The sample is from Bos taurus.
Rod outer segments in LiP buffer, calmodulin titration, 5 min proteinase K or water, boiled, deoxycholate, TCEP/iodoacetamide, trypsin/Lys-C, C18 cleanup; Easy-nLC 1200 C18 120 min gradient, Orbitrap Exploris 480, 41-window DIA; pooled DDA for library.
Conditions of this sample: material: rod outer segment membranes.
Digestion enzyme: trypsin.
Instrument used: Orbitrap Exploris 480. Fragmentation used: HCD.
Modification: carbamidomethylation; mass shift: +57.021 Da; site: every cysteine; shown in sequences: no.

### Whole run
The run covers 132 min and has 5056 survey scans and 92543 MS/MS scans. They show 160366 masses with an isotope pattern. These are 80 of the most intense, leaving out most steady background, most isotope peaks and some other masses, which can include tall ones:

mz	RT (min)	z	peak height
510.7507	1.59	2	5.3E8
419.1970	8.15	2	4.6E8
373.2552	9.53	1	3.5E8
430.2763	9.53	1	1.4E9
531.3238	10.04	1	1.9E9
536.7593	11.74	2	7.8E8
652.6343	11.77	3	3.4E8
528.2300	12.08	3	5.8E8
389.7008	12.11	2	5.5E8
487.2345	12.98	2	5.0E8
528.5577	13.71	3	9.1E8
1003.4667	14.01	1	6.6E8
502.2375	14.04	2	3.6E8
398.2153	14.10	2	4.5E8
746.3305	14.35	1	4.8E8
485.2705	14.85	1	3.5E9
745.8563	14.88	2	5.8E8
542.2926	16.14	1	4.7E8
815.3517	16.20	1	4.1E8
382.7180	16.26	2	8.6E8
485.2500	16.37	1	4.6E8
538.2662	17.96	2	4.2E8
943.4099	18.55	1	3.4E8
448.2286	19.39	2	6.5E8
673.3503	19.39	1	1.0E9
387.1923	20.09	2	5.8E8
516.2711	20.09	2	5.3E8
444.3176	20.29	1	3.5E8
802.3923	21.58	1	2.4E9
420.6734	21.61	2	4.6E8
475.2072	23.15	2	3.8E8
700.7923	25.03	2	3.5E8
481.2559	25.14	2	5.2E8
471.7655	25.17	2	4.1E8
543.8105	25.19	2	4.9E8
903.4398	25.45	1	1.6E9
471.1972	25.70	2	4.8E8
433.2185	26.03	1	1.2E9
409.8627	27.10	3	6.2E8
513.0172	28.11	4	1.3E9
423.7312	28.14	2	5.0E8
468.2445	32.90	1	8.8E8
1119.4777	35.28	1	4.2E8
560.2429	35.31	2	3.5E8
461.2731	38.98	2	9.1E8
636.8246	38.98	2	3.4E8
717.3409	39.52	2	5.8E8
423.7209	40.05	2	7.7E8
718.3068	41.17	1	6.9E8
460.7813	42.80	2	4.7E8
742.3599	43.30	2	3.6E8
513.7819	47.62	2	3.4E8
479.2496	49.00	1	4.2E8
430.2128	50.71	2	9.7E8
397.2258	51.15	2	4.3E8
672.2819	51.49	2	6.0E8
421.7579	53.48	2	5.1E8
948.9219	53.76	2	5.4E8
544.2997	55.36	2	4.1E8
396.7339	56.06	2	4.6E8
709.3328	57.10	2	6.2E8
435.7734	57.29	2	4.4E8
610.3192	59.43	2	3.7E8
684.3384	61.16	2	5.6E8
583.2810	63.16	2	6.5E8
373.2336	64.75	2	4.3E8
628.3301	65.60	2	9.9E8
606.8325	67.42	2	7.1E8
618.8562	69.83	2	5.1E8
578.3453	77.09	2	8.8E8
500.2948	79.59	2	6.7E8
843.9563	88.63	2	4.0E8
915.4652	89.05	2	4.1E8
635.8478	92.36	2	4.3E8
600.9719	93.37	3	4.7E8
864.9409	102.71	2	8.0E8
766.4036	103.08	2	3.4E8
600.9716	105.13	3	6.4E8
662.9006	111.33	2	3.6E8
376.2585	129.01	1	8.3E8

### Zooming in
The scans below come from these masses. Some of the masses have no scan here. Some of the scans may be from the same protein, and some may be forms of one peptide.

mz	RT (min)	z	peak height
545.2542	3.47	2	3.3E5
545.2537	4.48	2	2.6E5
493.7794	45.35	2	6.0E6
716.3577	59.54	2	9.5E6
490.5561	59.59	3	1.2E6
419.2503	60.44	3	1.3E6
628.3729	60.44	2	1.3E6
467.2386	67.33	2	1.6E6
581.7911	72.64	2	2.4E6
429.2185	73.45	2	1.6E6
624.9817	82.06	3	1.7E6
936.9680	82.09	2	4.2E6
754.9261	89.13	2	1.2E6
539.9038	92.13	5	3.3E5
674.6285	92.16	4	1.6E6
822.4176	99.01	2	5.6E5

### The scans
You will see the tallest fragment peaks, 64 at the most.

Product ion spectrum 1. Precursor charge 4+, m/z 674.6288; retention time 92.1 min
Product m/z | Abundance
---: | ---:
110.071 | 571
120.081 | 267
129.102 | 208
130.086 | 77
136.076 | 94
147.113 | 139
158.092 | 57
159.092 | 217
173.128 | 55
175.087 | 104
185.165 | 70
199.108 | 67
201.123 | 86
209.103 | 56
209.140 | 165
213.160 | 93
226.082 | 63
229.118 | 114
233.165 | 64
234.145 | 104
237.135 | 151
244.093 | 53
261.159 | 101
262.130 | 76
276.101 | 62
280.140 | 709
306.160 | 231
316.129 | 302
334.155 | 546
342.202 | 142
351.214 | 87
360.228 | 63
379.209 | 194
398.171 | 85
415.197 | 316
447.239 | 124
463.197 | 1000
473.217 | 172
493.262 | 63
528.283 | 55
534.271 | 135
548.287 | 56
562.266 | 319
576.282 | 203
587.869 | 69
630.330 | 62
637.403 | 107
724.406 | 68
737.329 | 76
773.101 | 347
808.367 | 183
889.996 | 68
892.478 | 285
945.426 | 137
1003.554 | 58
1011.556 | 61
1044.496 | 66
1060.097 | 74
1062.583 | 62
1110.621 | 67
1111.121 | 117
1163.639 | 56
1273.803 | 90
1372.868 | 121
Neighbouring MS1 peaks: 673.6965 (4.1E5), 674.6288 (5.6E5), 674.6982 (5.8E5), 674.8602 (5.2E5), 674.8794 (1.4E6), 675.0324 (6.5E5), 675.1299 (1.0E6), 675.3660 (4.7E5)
Interpreted peaks: y1 +K (147.113); y2 +S (234.145); y5 +GTT (493.262); y7 +ED (737.329); y8 +A (808.367); y9 +H (945.426); y9^2 (473.217); y10 +V (1044.496); y17^2 (889.996); y19^2 +QV (1003.554); y20^2 +L (1060.097); y21^2 +T (1110.621); y22^3 +P (773.101); b3 +AAH (280.140); b4 +V (379.209); y1-18 (129.102); y1-17 (130.086); b3-18 (262.130); a4 (351.214); imm. H (110.071); y21^2 iso1 (1111.121)
Sequence: AAHVPTLQVLRPGLVVVHAEDGTTSK (very high)
From: ATP synthase F(1) complex subunit delta, mitochondrial (ATP5F1D, P05630)

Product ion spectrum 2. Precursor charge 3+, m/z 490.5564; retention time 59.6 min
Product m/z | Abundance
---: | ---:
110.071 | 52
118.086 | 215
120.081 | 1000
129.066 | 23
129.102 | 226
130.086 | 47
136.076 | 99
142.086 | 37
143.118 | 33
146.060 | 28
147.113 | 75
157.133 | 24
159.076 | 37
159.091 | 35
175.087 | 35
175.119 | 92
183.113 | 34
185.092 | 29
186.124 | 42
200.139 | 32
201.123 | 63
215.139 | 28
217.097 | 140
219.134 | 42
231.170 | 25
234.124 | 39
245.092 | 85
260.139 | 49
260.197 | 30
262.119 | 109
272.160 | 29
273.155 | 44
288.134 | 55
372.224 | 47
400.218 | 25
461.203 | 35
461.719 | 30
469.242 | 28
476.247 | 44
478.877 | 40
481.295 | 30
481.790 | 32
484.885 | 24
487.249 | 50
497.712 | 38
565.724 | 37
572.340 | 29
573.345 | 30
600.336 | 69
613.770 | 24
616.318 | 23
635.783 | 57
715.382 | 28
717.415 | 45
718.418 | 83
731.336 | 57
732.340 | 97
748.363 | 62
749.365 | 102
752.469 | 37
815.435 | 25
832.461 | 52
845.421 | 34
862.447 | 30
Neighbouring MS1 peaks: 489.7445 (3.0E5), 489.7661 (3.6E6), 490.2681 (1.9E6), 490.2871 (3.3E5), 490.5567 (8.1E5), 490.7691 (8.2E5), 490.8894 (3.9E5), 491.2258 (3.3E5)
Interpreted peaks: nothing assigned
Sequence: unidentified

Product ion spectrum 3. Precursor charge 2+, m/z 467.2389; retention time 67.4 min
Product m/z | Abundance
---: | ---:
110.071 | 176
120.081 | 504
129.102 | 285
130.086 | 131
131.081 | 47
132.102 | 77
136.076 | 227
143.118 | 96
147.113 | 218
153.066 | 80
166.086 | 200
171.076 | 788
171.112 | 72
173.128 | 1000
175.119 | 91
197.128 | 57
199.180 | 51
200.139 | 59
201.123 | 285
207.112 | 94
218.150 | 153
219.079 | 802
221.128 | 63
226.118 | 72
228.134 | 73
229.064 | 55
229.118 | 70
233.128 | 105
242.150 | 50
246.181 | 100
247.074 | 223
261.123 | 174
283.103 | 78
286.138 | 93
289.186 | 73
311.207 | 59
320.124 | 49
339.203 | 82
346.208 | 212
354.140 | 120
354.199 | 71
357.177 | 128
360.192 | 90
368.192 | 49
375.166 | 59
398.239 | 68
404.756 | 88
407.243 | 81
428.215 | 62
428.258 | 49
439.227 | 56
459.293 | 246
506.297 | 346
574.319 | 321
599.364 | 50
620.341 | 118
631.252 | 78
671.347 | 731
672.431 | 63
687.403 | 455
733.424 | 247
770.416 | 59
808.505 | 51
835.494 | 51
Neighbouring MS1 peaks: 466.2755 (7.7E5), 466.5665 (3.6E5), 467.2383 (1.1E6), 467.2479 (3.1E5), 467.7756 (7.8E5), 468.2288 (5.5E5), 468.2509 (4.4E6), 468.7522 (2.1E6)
Interpreted peaks: y1 +K (147.113); y2 +A (218.150); y3 +A (289.186); y4 +G (346.208); y5 +L (459.293); y6 +D (574.319); y7 +L (687.403); b2 +DM (247.074); y1-18 (129.102); y1-17 (130.086); y2-18 (200.139); y2-17 (201.123); b2-18 (229.064); a2 (219.079); int LGA (242.150); int DLG (286.138); int DLGA (357.177)
Sequence: DMLDLGAAK (very high)
From: ATP synthase F(1) complex subunit delta, mitochondrial (ATP5F1D, P05630)

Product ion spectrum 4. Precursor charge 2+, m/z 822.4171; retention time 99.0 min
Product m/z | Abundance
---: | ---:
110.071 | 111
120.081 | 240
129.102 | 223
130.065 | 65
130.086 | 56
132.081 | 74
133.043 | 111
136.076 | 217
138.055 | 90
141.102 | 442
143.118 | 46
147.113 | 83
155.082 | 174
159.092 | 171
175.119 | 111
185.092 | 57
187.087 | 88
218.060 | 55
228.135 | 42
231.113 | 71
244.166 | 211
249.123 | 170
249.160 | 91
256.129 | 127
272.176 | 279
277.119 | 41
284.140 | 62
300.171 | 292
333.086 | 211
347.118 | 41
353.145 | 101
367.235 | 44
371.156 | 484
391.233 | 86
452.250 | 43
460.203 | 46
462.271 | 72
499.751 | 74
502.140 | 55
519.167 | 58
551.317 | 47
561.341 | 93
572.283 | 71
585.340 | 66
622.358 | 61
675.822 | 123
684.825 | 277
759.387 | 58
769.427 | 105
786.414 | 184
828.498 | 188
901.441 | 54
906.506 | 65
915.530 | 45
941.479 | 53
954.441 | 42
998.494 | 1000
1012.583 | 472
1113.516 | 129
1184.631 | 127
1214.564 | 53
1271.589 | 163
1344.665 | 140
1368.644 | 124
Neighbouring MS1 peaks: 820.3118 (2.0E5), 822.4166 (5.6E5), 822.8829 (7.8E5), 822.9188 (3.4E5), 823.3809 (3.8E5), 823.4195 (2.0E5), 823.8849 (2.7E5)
Interpreted peaks: y1 +K (147.113); y2 +P (244.166); y3 +F (391.233); y4 +A (462.271); y5 +V (561.341); y8 +PGI (828.498); y9 +S (915.530); y10 +P (1012.583); y12 +GD (1184.631); y13 +C (1344.665); b2 +IW (300.171); b3 +C (460.203); y1-18 (129.102); y1-17 (130.086); a2 (272.176); int CGD (333.086); int PGIV (367.235); int PSPGI (452.250); int WCGD (519.167); int PSPGIV (551.317); int PGIVAF (585.340); imm. F (120.081); imm. C(cam) (133.043); imm. W (159.092)
Sequence: IWCGDPSPGIVAFPK (very high)
From: Tyrosine-protein kinase receptor (NTRK2, A0A3Q1LT44)

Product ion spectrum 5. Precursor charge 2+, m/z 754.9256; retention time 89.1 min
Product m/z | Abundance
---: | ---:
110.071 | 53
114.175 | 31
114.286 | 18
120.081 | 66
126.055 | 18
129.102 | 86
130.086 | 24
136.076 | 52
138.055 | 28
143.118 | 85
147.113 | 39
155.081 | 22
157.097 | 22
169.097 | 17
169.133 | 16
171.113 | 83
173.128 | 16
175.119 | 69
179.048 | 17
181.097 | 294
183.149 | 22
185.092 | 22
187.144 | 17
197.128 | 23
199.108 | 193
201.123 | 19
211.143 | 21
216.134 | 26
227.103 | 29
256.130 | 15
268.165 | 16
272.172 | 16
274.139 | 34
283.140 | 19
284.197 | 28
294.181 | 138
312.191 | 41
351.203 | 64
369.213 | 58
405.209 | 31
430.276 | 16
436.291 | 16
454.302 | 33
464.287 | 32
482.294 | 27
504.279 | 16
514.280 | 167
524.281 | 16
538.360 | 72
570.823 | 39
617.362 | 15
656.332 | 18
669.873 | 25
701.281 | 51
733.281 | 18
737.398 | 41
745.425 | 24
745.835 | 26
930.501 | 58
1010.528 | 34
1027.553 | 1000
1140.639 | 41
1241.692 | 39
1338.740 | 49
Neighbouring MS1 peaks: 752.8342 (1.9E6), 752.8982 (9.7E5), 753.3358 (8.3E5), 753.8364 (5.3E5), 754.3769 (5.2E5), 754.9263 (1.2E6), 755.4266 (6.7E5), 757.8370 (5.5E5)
Interpreted peaks: y1 +R (175.119); y3 +TE (405.209); y4 +V (504.279); y5 +L (617.362); y6 +Q (745.425); y8 +GQ (930.501); y9 +P (1027.553); y9^2 (514.280); y10 +I (1140.639); y10^2 (570.823); y11 +T (1241.692); y12 +P (1338.740); y12^2 (669.873); b2 +GI (171.113); b3 +P (268.165); b4 +T (369.213); b5 +I (482.294); y9-17 (1010.528); b4-18 (351.203); b5-18 (464.287); a2 (143.118); a5 (454.302); int PG (155.081); int VT-28 (173.128); int PT-18 (181.097); int IP-28 (183.149); int PT (199.108); int VT (201.123); int IP (211.143); int PGQ (283.140); int IPT-18 (294.181); int IPT (312.191); int PGQQL (524.281)
Sequence: GIPTIPGQQLVTER (very high)
From: Isoaspartyl peptidase/L-asparaginase (ASRGL1, Q32LE5)

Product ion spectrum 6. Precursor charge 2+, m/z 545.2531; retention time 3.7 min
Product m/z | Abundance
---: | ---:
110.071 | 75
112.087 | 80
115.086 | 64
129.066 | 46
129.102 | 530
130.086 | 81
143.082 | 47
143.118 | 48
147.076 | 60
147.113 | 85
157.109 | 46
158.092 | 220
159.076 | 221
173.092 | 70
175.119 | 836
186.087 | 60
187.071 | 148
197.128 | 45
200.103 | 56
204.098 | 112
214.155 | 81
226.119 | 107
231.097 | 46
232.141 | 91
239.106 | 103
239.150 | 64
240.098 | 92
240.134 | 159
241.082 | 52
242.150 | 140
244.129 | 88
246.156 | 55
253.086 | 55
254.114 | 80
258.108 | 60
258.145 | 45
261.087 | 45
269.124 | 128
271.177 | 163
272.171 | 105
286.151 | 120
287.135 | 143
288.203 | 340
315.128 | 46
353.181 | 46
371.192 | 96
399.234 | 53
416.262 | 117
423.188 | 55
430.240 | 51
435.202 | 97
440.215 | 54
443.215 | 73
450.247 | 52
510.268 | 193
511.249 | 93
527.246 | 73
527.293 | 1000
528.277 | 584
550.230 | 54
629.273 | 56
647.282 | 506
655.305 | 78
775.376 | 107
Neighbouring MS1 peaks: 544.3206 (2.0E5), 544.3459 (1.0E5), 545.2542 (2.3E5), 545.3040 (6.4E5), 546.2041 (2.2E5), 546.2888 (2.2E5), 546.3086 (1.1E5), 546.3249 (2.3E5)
Interpreted peaks: y1 +K (147.113); y3 +CQ (435.202); y4 +D (550.230); y5 +P (647.282); y6 +K (775.376); b2 +DA (187.071); b3 +Q (315.128); b6 +KPD (655.305); y1-18 (129.102); y1-17 (130.086); y2-17 (258.145); y5-18 (629.273); y7-18^2 (443.215); a2 (159.076); a3 (287.135)
Sequence: DAQKPDCQK (very high)
From: Isoaspartyl peptidase/L-asparaginase (ASRGL1, Q32LE5)

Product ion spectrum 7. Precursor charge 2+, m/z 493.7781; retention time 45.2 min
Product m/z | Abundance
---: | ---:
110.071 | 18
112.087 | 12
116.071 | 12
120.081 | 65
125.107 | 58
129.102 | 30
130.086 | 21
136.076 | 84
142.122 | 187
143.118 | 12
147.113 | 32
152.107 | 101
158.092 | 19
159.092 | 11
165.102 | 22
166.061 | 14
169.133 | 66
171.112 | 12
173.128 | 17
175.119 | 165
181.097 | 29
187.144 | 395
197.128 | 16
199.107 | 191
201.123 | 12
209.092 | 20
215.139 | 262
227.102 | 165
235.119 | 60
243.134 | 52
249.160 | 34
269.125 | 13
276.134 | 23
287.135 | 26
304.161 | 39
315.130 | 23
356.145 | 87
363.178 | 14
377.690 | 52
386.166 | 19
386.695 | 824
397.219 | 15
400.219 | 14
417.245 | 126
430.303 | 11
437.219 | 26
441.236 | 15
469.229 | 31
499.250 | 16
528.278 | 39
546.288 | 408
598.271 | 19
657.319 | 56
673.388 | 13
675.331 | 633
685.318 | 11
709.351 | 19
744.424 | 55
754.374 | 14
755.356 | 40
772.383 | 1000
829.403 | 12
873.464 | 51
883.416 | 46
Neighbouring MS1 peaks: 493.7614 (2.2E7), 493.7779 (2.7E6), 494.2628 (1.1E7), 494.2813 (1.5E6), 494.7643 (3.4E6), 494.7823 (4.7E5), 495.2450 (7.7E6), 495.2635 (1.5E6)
Interpreted peaks: y1 +K (147.113); y4 +ALV (430.303); y6 +NE (673.388); y7 +A (744.424); y8 +E (873.464); b2 +IE (243.134); y1-18 (129.102); y1-17 (130.086); a2 (215.139)
Sequence: IEANEALVK (high)
From: ATP synthase F(1) complex subunit delta, mitochondrial (ATP5F1D, P05630)
Probably mixed in: LTPEEIER/2 at m/z 493.76, with y1 (175.119); y2 (304.161); y3 (417.245); b4 (441.236); y4 (546.288); y5 (675.331); y6 (772.383)

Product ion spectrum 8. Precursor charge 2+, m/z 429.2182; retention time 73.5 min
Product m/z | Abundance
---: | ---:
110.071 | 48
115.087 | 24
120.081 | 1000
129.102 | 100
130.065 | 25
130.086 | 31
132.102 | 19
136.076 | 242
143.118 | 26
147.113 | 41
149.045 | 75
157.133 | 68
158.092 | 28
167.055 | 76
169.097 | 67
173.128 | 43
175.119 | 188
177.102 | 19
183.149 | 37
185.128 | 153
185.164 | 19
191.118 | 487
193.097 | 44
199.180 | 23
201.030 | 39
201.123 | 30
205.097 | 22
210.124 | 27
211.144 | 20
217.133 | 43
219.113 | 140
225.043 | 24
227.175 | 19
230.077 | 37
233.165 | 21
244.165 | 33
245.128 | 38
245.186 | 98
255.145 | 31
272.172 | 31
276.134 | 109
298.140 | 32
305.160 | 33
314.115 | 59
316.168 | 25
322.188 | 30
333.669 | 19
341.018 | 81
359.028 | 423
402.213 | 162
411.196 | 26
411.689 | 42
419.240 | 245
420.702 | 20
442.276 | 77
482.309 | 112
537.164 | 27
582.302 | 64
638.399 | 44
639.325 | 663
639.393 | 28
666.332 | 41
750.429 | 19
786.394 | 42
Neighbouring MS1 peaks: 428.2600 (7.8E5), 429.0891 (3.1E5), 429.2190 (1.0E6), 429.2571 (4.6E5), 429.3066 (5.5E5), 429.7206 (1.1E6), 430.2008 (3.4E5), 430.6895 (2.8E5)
Interpreted peaks: y1 +R (175.119); y2 +F (322.188); y3 +P (419.240); y4 +Y (582.302); y5 +G (639.325); y6 +F (786.394); b2 +AF (219.113); b3 +G (276.134); y1-17 (158.092); y2-17 (305.160); y3-17 (402.213); a2 (191.118); precursor-17^2 (420.702); int FG-28 (177.102); int FG (205.097); int PF-28 (217.133); int PF (245.128); imm. F (120.081); imm. Y (136.076)
Sequence: AFGYPFR (very high)
From: Synaptophysin like 1 (SYPL1, A0A3S5ZPC1)

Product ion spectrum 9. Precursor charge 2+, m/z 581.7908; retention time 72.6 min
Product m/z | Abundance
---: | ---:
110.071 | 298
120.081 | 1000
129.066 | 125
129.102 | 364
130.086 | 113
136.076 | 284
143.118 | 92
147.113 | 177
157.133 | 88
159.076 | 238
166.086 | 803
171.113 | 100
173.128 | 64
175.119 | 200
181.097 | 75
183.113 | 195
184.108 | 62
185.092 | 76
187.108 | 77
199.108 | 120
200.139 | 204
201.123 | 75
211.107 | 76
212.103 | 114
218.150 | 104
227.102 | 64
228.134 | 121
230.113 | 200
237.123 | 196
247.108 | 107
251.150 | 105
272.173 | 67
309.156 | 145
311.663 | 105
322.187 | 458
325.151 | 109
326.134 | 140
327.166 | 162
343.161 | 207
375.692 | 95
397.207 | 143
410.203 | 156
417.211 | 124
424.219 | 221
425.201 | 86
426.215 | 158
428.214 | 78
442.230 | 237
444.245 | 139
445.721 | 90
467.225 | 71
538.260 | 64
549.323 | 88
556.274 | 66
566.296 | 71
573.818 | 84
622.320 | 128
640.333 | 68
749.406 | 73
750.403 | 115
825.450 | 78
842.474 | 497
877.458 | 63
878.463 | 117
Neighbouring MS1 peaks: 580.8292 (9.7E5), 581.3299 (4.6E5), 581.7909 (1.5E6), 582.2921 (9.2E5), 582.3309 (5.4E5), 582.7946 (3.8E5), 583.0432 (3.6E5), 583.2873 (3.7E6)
Interpreted peaks: y1 +F (166.086); y2 +A (237.123); b2 +QV (228.134); b3 +D (343.161); b4 +V (442.230); b6 +PT (640.333); b2-17 (211.107); b3-18 (325.151); b3-17 (326.134); b4-18 (424.219); b4-17 (425.201); b6-18 (622.320); a2 (200.139); int TGA-18 (212.103); int TGA (230.113); int PTQ-18 (309.156); int PTQ (327.166); int PTQT (428.214); int PTQTGA (556.274); imm. F (120.081)
Sequence: QVDVPTQTGAF (very high)
From: ATP synthase F(1) complex subunit delta, mitochondrial (ATP5F1D, P05630)

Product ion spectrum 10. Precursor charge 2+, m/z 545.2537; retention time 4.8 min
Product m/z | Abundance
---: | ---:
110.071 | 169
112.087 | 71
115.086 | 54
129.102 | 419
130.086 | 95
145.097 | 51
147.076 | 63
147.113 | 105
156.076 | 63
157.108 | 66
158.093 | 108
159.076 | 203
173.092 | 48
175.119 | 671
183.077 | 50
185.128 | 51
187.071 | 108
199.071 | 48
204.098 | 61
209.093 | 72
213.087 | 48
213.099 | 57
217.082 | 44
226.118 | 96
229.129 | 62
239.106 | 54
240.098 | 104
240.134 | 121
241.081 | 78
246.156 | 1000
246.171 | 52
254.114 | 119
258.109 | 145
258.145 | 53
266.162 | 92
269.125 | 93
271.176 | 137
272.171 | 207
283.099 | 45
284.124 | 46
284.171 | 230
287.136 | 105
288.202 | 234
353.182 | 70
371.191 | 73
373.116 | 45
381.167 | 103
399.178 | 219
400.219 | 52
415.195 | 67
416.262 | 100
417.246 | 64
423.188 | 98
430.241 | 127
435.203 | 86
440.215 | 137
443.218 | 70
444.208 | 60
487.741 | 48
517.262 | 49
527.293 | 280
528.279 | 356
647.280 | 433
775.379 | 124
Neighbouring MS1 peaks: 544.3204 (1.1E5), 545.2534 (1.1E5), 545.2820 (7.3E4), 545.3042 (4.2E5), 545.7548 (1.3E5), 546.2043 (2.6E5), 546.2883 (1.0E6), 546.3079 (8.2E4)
Same precursor as scan 6. Shared peaks include that scan's b2, y1, y3, y5 and y6.
Interpreted peaks: y1 +K (147.113); y3 +CQ (435.203); y5 +PD (647.280); y6 +K (775.379); y8^2 +AQ (487.741); b2 +DA (187.071); y1-18 (129.102); y1-17 (130.086); y2-17 (258.145); a2 (159.076); a3 (287.136)
Sequence: DAQKPDCQK (very high)
From: Isoaspartyl peptidase/L-asparaginase (ASRGL1, Q32LE5)

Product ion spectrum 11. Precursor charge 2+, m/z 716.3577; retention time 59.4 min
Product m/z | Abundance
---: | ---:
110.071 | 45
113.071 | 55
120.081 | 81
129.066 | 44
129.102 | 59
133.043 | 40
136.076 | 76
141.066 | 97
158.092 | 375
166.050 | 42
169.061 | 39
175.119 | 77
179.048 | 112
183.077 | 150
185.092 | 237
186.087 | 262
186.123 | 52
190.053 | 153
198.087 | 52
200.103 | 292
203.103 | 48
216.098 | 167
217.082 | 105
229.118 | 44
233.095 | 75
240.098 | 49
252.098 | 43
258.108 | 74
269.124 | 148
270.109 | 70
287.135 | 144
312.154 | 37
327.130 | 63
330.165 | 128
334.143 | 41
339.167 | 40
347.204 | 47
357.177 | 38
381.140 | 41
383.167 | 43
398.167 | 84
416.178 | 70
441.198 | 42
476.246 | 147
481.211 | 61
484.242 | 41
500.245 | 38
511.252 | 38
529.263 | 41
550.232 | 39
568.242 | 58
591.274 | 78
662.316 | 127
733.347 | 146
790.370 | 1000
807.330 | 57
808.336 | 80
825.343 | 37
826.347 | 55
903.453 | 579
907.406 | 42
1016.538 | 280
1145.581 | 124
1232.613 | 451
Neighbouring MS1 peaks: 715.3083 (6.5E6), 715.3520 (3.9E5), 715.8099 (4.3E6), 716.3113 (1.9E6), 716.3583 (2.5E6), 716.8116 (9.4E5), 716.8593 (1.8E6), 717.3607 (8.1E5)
Interpreted peaks: y1 +R (175.119); y3 +AT (347.204); y4 +E (476.246); y5 +D (591.274); y6 +A (662.316); y7 +A (733.347); y8 +G (790.370); y9 +L (903.453); y10 +L (1016.538); y11 +E (1145.581); y12 +S (1232.613); b2 +AQ (200.103); b3 +S (287.135); b4 +E (416.178); b5 +L (529.263); y1-17 (158.092); b2-17 (183.077); b3-18 (269.124); b3-17 (270.109); b4-18 (398.167); b5-18 (511.252); int GA (129.066); int QS-18 (198.087); int QS (216.098); int SE (217.082); int AAD (258.108); int SEL-18 (312.154); int SEL (330.165)
Sequence: AQSELLGAADEATR (very high)
From: ATP synthase F(1) complex subunit delta, mitochondrial (ATP5F1D, P05630)

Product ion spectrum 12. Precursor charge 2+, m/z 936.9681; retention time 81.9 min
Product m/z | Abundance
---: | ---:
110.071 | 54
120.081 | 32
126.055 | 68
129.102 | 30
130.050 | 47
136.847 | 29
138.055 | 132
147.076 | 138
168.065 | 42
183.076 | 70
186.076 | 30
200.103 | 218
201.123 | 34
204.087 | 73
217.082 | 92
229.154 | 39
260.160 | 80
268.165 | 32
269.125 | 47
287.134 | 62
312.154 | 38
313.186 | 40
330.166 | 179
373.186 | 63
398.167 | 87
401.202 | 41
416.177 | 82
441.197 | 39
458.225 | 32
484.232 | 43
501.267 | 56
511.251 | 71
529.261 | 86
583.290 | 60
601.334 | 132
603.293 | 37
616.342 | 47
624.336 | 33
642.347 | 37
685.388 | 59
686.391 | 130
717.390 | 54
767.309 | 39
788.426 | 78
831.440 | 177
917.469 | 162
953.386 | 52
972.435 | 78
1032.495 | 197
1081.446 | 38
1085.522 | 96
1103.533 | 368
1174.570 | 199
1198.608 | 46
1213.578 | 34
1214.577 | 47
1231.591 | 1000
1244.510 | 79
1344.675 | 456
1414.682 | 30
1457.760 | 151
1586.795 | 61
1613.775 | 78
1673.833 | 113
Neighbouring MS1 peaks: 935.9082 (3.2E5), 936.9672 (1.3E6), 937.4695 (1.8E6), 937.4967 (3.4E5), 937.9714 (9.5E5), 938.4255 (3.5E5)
Compared with scan 11, this peptide measures about 441.22 Da heavier. Shared peaks include that scan's b2, b3, b4 and b5. Moved by the same mass: scan 11's y1 to 616.342 (y5 here), y3 to 788.426 (y7 here), y4 to 917.469 (y8 here), y5 to 1032.495 (y9 here), y6 to 1103.533 (y10 here).
Interpreted peaks: y1 +Q (147.076); y2 +I (260.160); y5 +RAE (616.342); y6 +T (717.390); y7 +A (788.426); y8 +E (917.469); y9 +D (1032.495); y10 +A (1103.533); y11 +A (1174.570); y12 +G (1231.591); y13 +L (1344.675); y14 +L (1457.760); y15 +E (1586.795); y16 +S (1673.833); b2 +AQ (200.103); b3 +S (287.134); b4 +E (416.177); b5 +L (529.261); b6 +L (642.347); b16 (1613.775); y1-17 (130.050); y12-18 (1213.578); b2-17 (183.076); b3-18 (269.125); b4-18 (398.167); b5-18 (511.251); b6-18 (624.336); a5 (501.267); int SE (217.082); int SEL-18 (312.154); int LGAA (313.186); int SEL (330.166); int QSEL (458.225); y12-18 iso1 (1214.577)
Sequence: AQSELLGAADEATRAEIQ (very high)
From: ATP synthase F(1) complex subunit delta, mitochondrial (ATP5F1D, P05630)

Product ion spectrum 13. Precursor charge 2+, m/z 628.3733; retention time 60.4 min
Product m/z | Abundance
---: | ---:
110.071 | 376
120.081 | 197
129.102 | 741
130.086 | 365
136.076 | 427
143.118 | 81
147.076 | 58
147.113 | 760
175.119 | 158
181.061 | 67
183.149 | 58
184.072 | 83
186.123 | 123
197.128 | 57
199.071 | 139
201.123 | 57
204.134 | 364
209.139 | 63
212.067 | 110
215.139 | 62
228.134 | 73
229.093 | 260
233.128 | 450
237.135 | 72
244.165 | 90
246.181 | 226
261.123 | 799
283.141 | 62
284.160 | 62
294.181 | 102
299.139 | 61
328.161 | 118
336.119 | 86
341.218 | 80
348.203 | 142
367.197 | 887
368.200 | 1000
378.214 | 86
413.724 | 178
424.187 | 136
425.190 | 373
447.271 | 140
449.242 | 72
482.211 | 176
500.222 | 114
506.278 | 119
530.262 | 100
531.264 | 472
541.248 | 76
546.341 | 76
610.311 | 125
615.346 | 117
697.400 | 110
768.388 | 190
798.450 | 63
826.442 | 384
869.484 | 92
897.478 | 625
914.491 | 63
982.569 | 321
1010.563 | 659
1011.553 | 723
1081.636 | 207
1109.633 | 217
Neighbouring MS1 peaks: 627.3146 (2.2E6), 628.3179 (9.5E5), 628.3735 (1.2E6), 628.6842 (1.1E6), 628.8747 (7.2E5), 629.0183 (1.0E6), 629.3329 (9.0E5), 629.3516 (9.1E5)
Interpreted peaks: y1 +K (147.113); y2 +V (246.181); b6 (697.400); b7 +E (826.442); b7^2 (413.724); b8 +A (897.478); b8^2 (449.242); b9 +L (1010.563); b10 +V (1109.633); y1-18 (129.102); y1-17 (130.086); a7 (798.450); a8 (869.484); a9 (982.569); a10 (1081.636)
Sequence: IRIEANEALVK (very high)
From: ATP synthase F(1) complex subunit delta, mitochondrial (ATP5F1D, P05630)

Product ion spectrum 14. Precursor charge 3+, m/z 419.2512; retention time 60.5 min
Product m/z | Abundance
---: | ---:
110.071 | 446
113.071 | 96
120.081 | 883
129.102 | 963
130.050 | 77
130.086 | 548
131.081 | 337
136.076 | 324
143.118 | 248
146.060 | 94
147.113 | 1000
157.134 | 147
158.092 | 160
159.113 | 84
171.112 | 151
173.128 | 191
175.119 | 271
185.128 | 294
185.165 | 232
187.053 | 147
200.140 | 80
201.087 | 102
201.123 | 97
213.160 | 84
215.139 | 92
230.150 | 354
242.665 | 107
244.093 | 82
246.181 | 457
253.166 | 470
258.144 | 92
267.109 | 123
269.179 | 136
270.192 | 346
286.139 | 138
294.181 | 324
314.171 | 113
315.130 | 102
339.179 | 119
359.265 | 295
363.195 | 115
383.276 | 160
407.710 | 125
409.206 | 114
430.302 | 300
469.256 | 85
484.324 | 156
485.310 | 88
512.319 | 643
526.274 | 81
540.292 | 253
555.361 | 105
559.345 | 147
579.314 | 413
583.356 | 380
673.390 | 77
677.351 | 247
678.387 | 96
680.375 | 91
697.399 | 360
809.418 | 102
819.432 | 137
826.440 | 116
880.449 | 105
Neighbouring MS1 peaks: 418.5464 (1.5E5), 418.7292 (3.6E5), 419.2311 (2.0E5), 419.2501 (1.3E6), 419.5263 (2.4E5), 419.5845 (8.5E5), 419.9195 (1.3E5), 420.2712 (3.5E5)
The same neutral mass as scan 13, in a different charge state and at about the same time. Shared peaks include scan 13's b6, b7, y1 and y2.
Interpreted peaks: y1 +K (147.113); y2 +V (246.181); y3 +L (359.265); y4 +A (430.302); y5 +E (559.345); y6 +N (673.390); b2 +IR (270.192); b3 +I (383.276); b4 +E (512.319); b5 +A (583.356); b6 +N (697.399); b7 +E (826.440); y1-18 (129.102); y1-17 (130.086); b2-17 (253.166); b6-17 (680.375); b7-17 (809.418); b8-17 (880.449); a4 (484.324); a5 (555.361); int IEA (314.171); int EAN (315.130)
Sequence: IRIEANEALVK (very high)
From: ATP synthase F(1) complex subunit delta, mitochondrial (ATP5F1D, P05630)

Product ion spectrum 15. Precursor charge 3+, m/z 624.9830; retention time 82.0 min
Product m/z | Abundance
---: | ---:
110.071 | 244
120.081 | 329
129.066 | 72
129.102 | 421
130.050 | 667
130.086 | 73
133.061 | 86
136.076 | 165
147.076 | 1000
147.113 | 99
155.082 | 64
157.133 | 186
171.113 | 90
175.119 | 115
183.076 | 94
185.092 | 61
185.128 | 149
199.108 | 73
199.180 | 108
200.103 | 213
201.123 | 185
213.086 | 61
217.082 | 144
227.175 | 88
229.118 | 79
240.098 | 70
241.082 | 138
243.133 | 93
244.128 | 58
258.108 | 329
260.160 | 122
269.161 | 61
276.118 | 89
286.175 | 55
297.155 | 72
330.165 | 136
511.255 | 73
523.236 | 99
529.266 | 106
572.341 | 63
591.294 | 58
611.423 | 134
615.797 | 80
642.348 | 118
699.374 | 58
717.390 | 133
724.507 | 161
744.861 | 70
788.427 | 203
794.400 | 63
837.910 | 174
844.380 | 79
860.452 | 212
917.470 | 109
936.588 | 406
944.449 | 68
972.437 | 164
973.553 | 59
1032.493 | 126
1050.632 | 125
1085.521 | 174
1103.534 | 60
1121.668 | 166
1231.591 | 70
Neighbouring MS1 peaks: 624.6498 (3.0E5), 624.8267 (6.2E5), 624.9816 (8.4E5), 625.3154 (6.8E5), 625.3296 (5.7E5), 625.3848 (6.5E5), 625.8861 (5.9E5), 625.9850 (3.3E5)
Same neutral mass as scan 12, at another charge and at about the same time. Shared peaks include that scan's y1, y2, y6, y7, y8, y9, y10 and y12.
Interpreted peaks: y1 +Q (147.076); y2 +I (260.160); y6 (717.390); y7 +A (788.427); y8 +E (917.470); y9 +D (1032.493); y10 +A (1103.534); y12 +GA (1231.591); b2 +AQ (200.103); b5 +SEL (529.266); b6 +L (642.348); b7 +G (699.374); b11 (1085.521); y1-18 (129.066); y1-17 (130.050); y2-17 (243.133); b2-17 (183.076); b5-18 (511.255); int AAD (258.108); int SEL (330.165)
Sequence: AQSELLGAADEATRAEIQ (very high)
From: ATP synthase F(1) complex subunit delta, mitochondrial (ATP5F1D, P05630)

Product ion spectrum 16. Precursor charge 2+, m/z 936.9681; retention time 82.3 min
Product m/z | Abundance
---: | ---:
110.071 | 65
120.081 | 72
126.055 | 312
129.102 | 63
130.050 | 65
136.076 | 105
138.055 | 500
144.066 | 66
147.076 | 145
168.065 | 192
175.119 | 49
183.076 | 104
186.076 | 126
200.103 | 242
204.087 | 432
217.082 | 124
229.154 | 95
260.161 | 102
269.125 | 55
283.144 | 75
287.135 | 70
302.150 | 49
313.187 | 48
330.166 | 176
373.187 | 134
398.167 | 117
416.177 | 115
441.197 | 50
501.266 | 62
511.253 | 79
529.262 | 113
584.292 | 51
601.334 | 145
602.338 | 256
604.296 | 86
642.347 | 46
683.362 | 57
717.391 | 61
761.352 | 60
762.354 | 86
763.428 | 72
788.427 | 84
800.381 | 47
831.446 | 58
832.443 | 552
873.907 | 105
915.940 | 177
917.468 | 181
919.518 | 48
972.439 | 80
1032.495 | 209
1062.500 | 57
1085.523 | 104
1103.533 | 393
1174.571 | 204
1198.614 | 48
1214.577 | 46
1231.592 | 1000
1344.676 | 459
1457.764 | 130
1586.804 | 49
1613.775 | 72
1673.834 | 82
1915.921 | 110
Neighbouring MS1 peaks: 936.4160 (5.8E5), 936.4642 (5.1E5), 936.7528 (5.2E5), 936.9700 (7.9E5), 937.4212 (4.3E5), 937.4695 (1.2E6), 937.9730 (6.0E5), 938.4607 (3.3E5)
Same precursor as scan 12 and at about the same time. The peaks in common include that scan's y9, y10, y11, y12, y13, y14, y15 and y16.
Interpreted peaks: y1 +Q (147.076); y2 +I (260.161); y6 (717.391); y7 +A (788.427); y8 +E (917.468); y9 +D (1032.495); y10 +A (1103.533); y11 +A (1174.571); y12 +G (1231.592); y13 +L (1344.676); y14 +L (1457.764); y15 +E (1586.804); y16 +S (1673.834); b2 +AQ (200.103); b3 +S (287.135); b4 +E (416.177); b5 +L (529.262); b6 +L (642.347); b16 (1613.775); y1-17 (130.050); b2-17 (183.076); b3-18 (269.125); b4-18 (398.167); b5-18 (511.253); a5 (501.266); int SE (217.082); int LGAA (313.187); int SEL (330.166)
Sequence: AQSELLGAADEATRAEIQ (very high)
From: ATP synthase F(1) complex subunit delta, mitochondrial (ATP5F1D, P05630)

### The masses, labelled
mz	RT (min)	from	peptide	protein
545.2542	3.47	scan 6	DAQKPDCQK	ASRGL1
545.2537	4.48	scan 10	DAQKPDCQK	ASRGL1
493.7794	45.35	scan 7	IEANEALVK	ATP5F1D
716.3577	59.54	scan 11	AQSELLGAADEATR	ATP5F1D
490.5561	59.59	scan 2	unknown	-
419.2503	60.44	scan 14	IRIEANEALVK	ATP5F1D
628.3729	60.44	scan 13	IRIEANEALVK	ATP5F1D
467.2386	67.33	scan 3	DMLDLGAAK	ATP5F1D
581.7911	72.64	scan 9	QVDVPTQTGAF	ATP5F1D
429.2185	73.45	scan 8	AFGYPFR	SYPL1
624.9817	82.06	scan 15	AQSELLGAADEATRAEIQ	ATP5F1D
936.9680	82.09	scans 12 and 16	AQSELLGAADEATRAEIQ	ATP5F1D
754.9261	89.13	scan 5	GIPTIPGQQLVTER	ASRGL1
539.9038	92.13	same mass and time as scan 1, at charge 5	AAHVPTLQVLRPGLVVVHAEDGTTSK	ATP5F1D
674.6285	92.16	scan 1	AAHVPTLQVLRPGLVVVHAEDGTTSK	ATP5F1D
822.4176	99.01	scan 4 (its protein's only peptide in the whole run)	IWCGDPSPGIVAFPK	NTRK2 (rests on one peptide)

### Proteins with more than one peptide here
- Scans 1, 3, 7, 9, 11, 12, 13, 14, 15 and 16: 7 peptides of ATP synthase F(1) complex subunit delta, mitochondrial (ATP5F1D, P05630). These scans cover residues 57-67, 71-96, 123-131 and 137-165 of its 168 residues.
- Scans 5, 6 and 10: 2 peptides of Isoaspartyl peptidase/L-asparaginase (ASRGL1, Q32LE5). These scans cover residues 130-143 and 156-164 of its 308 residues.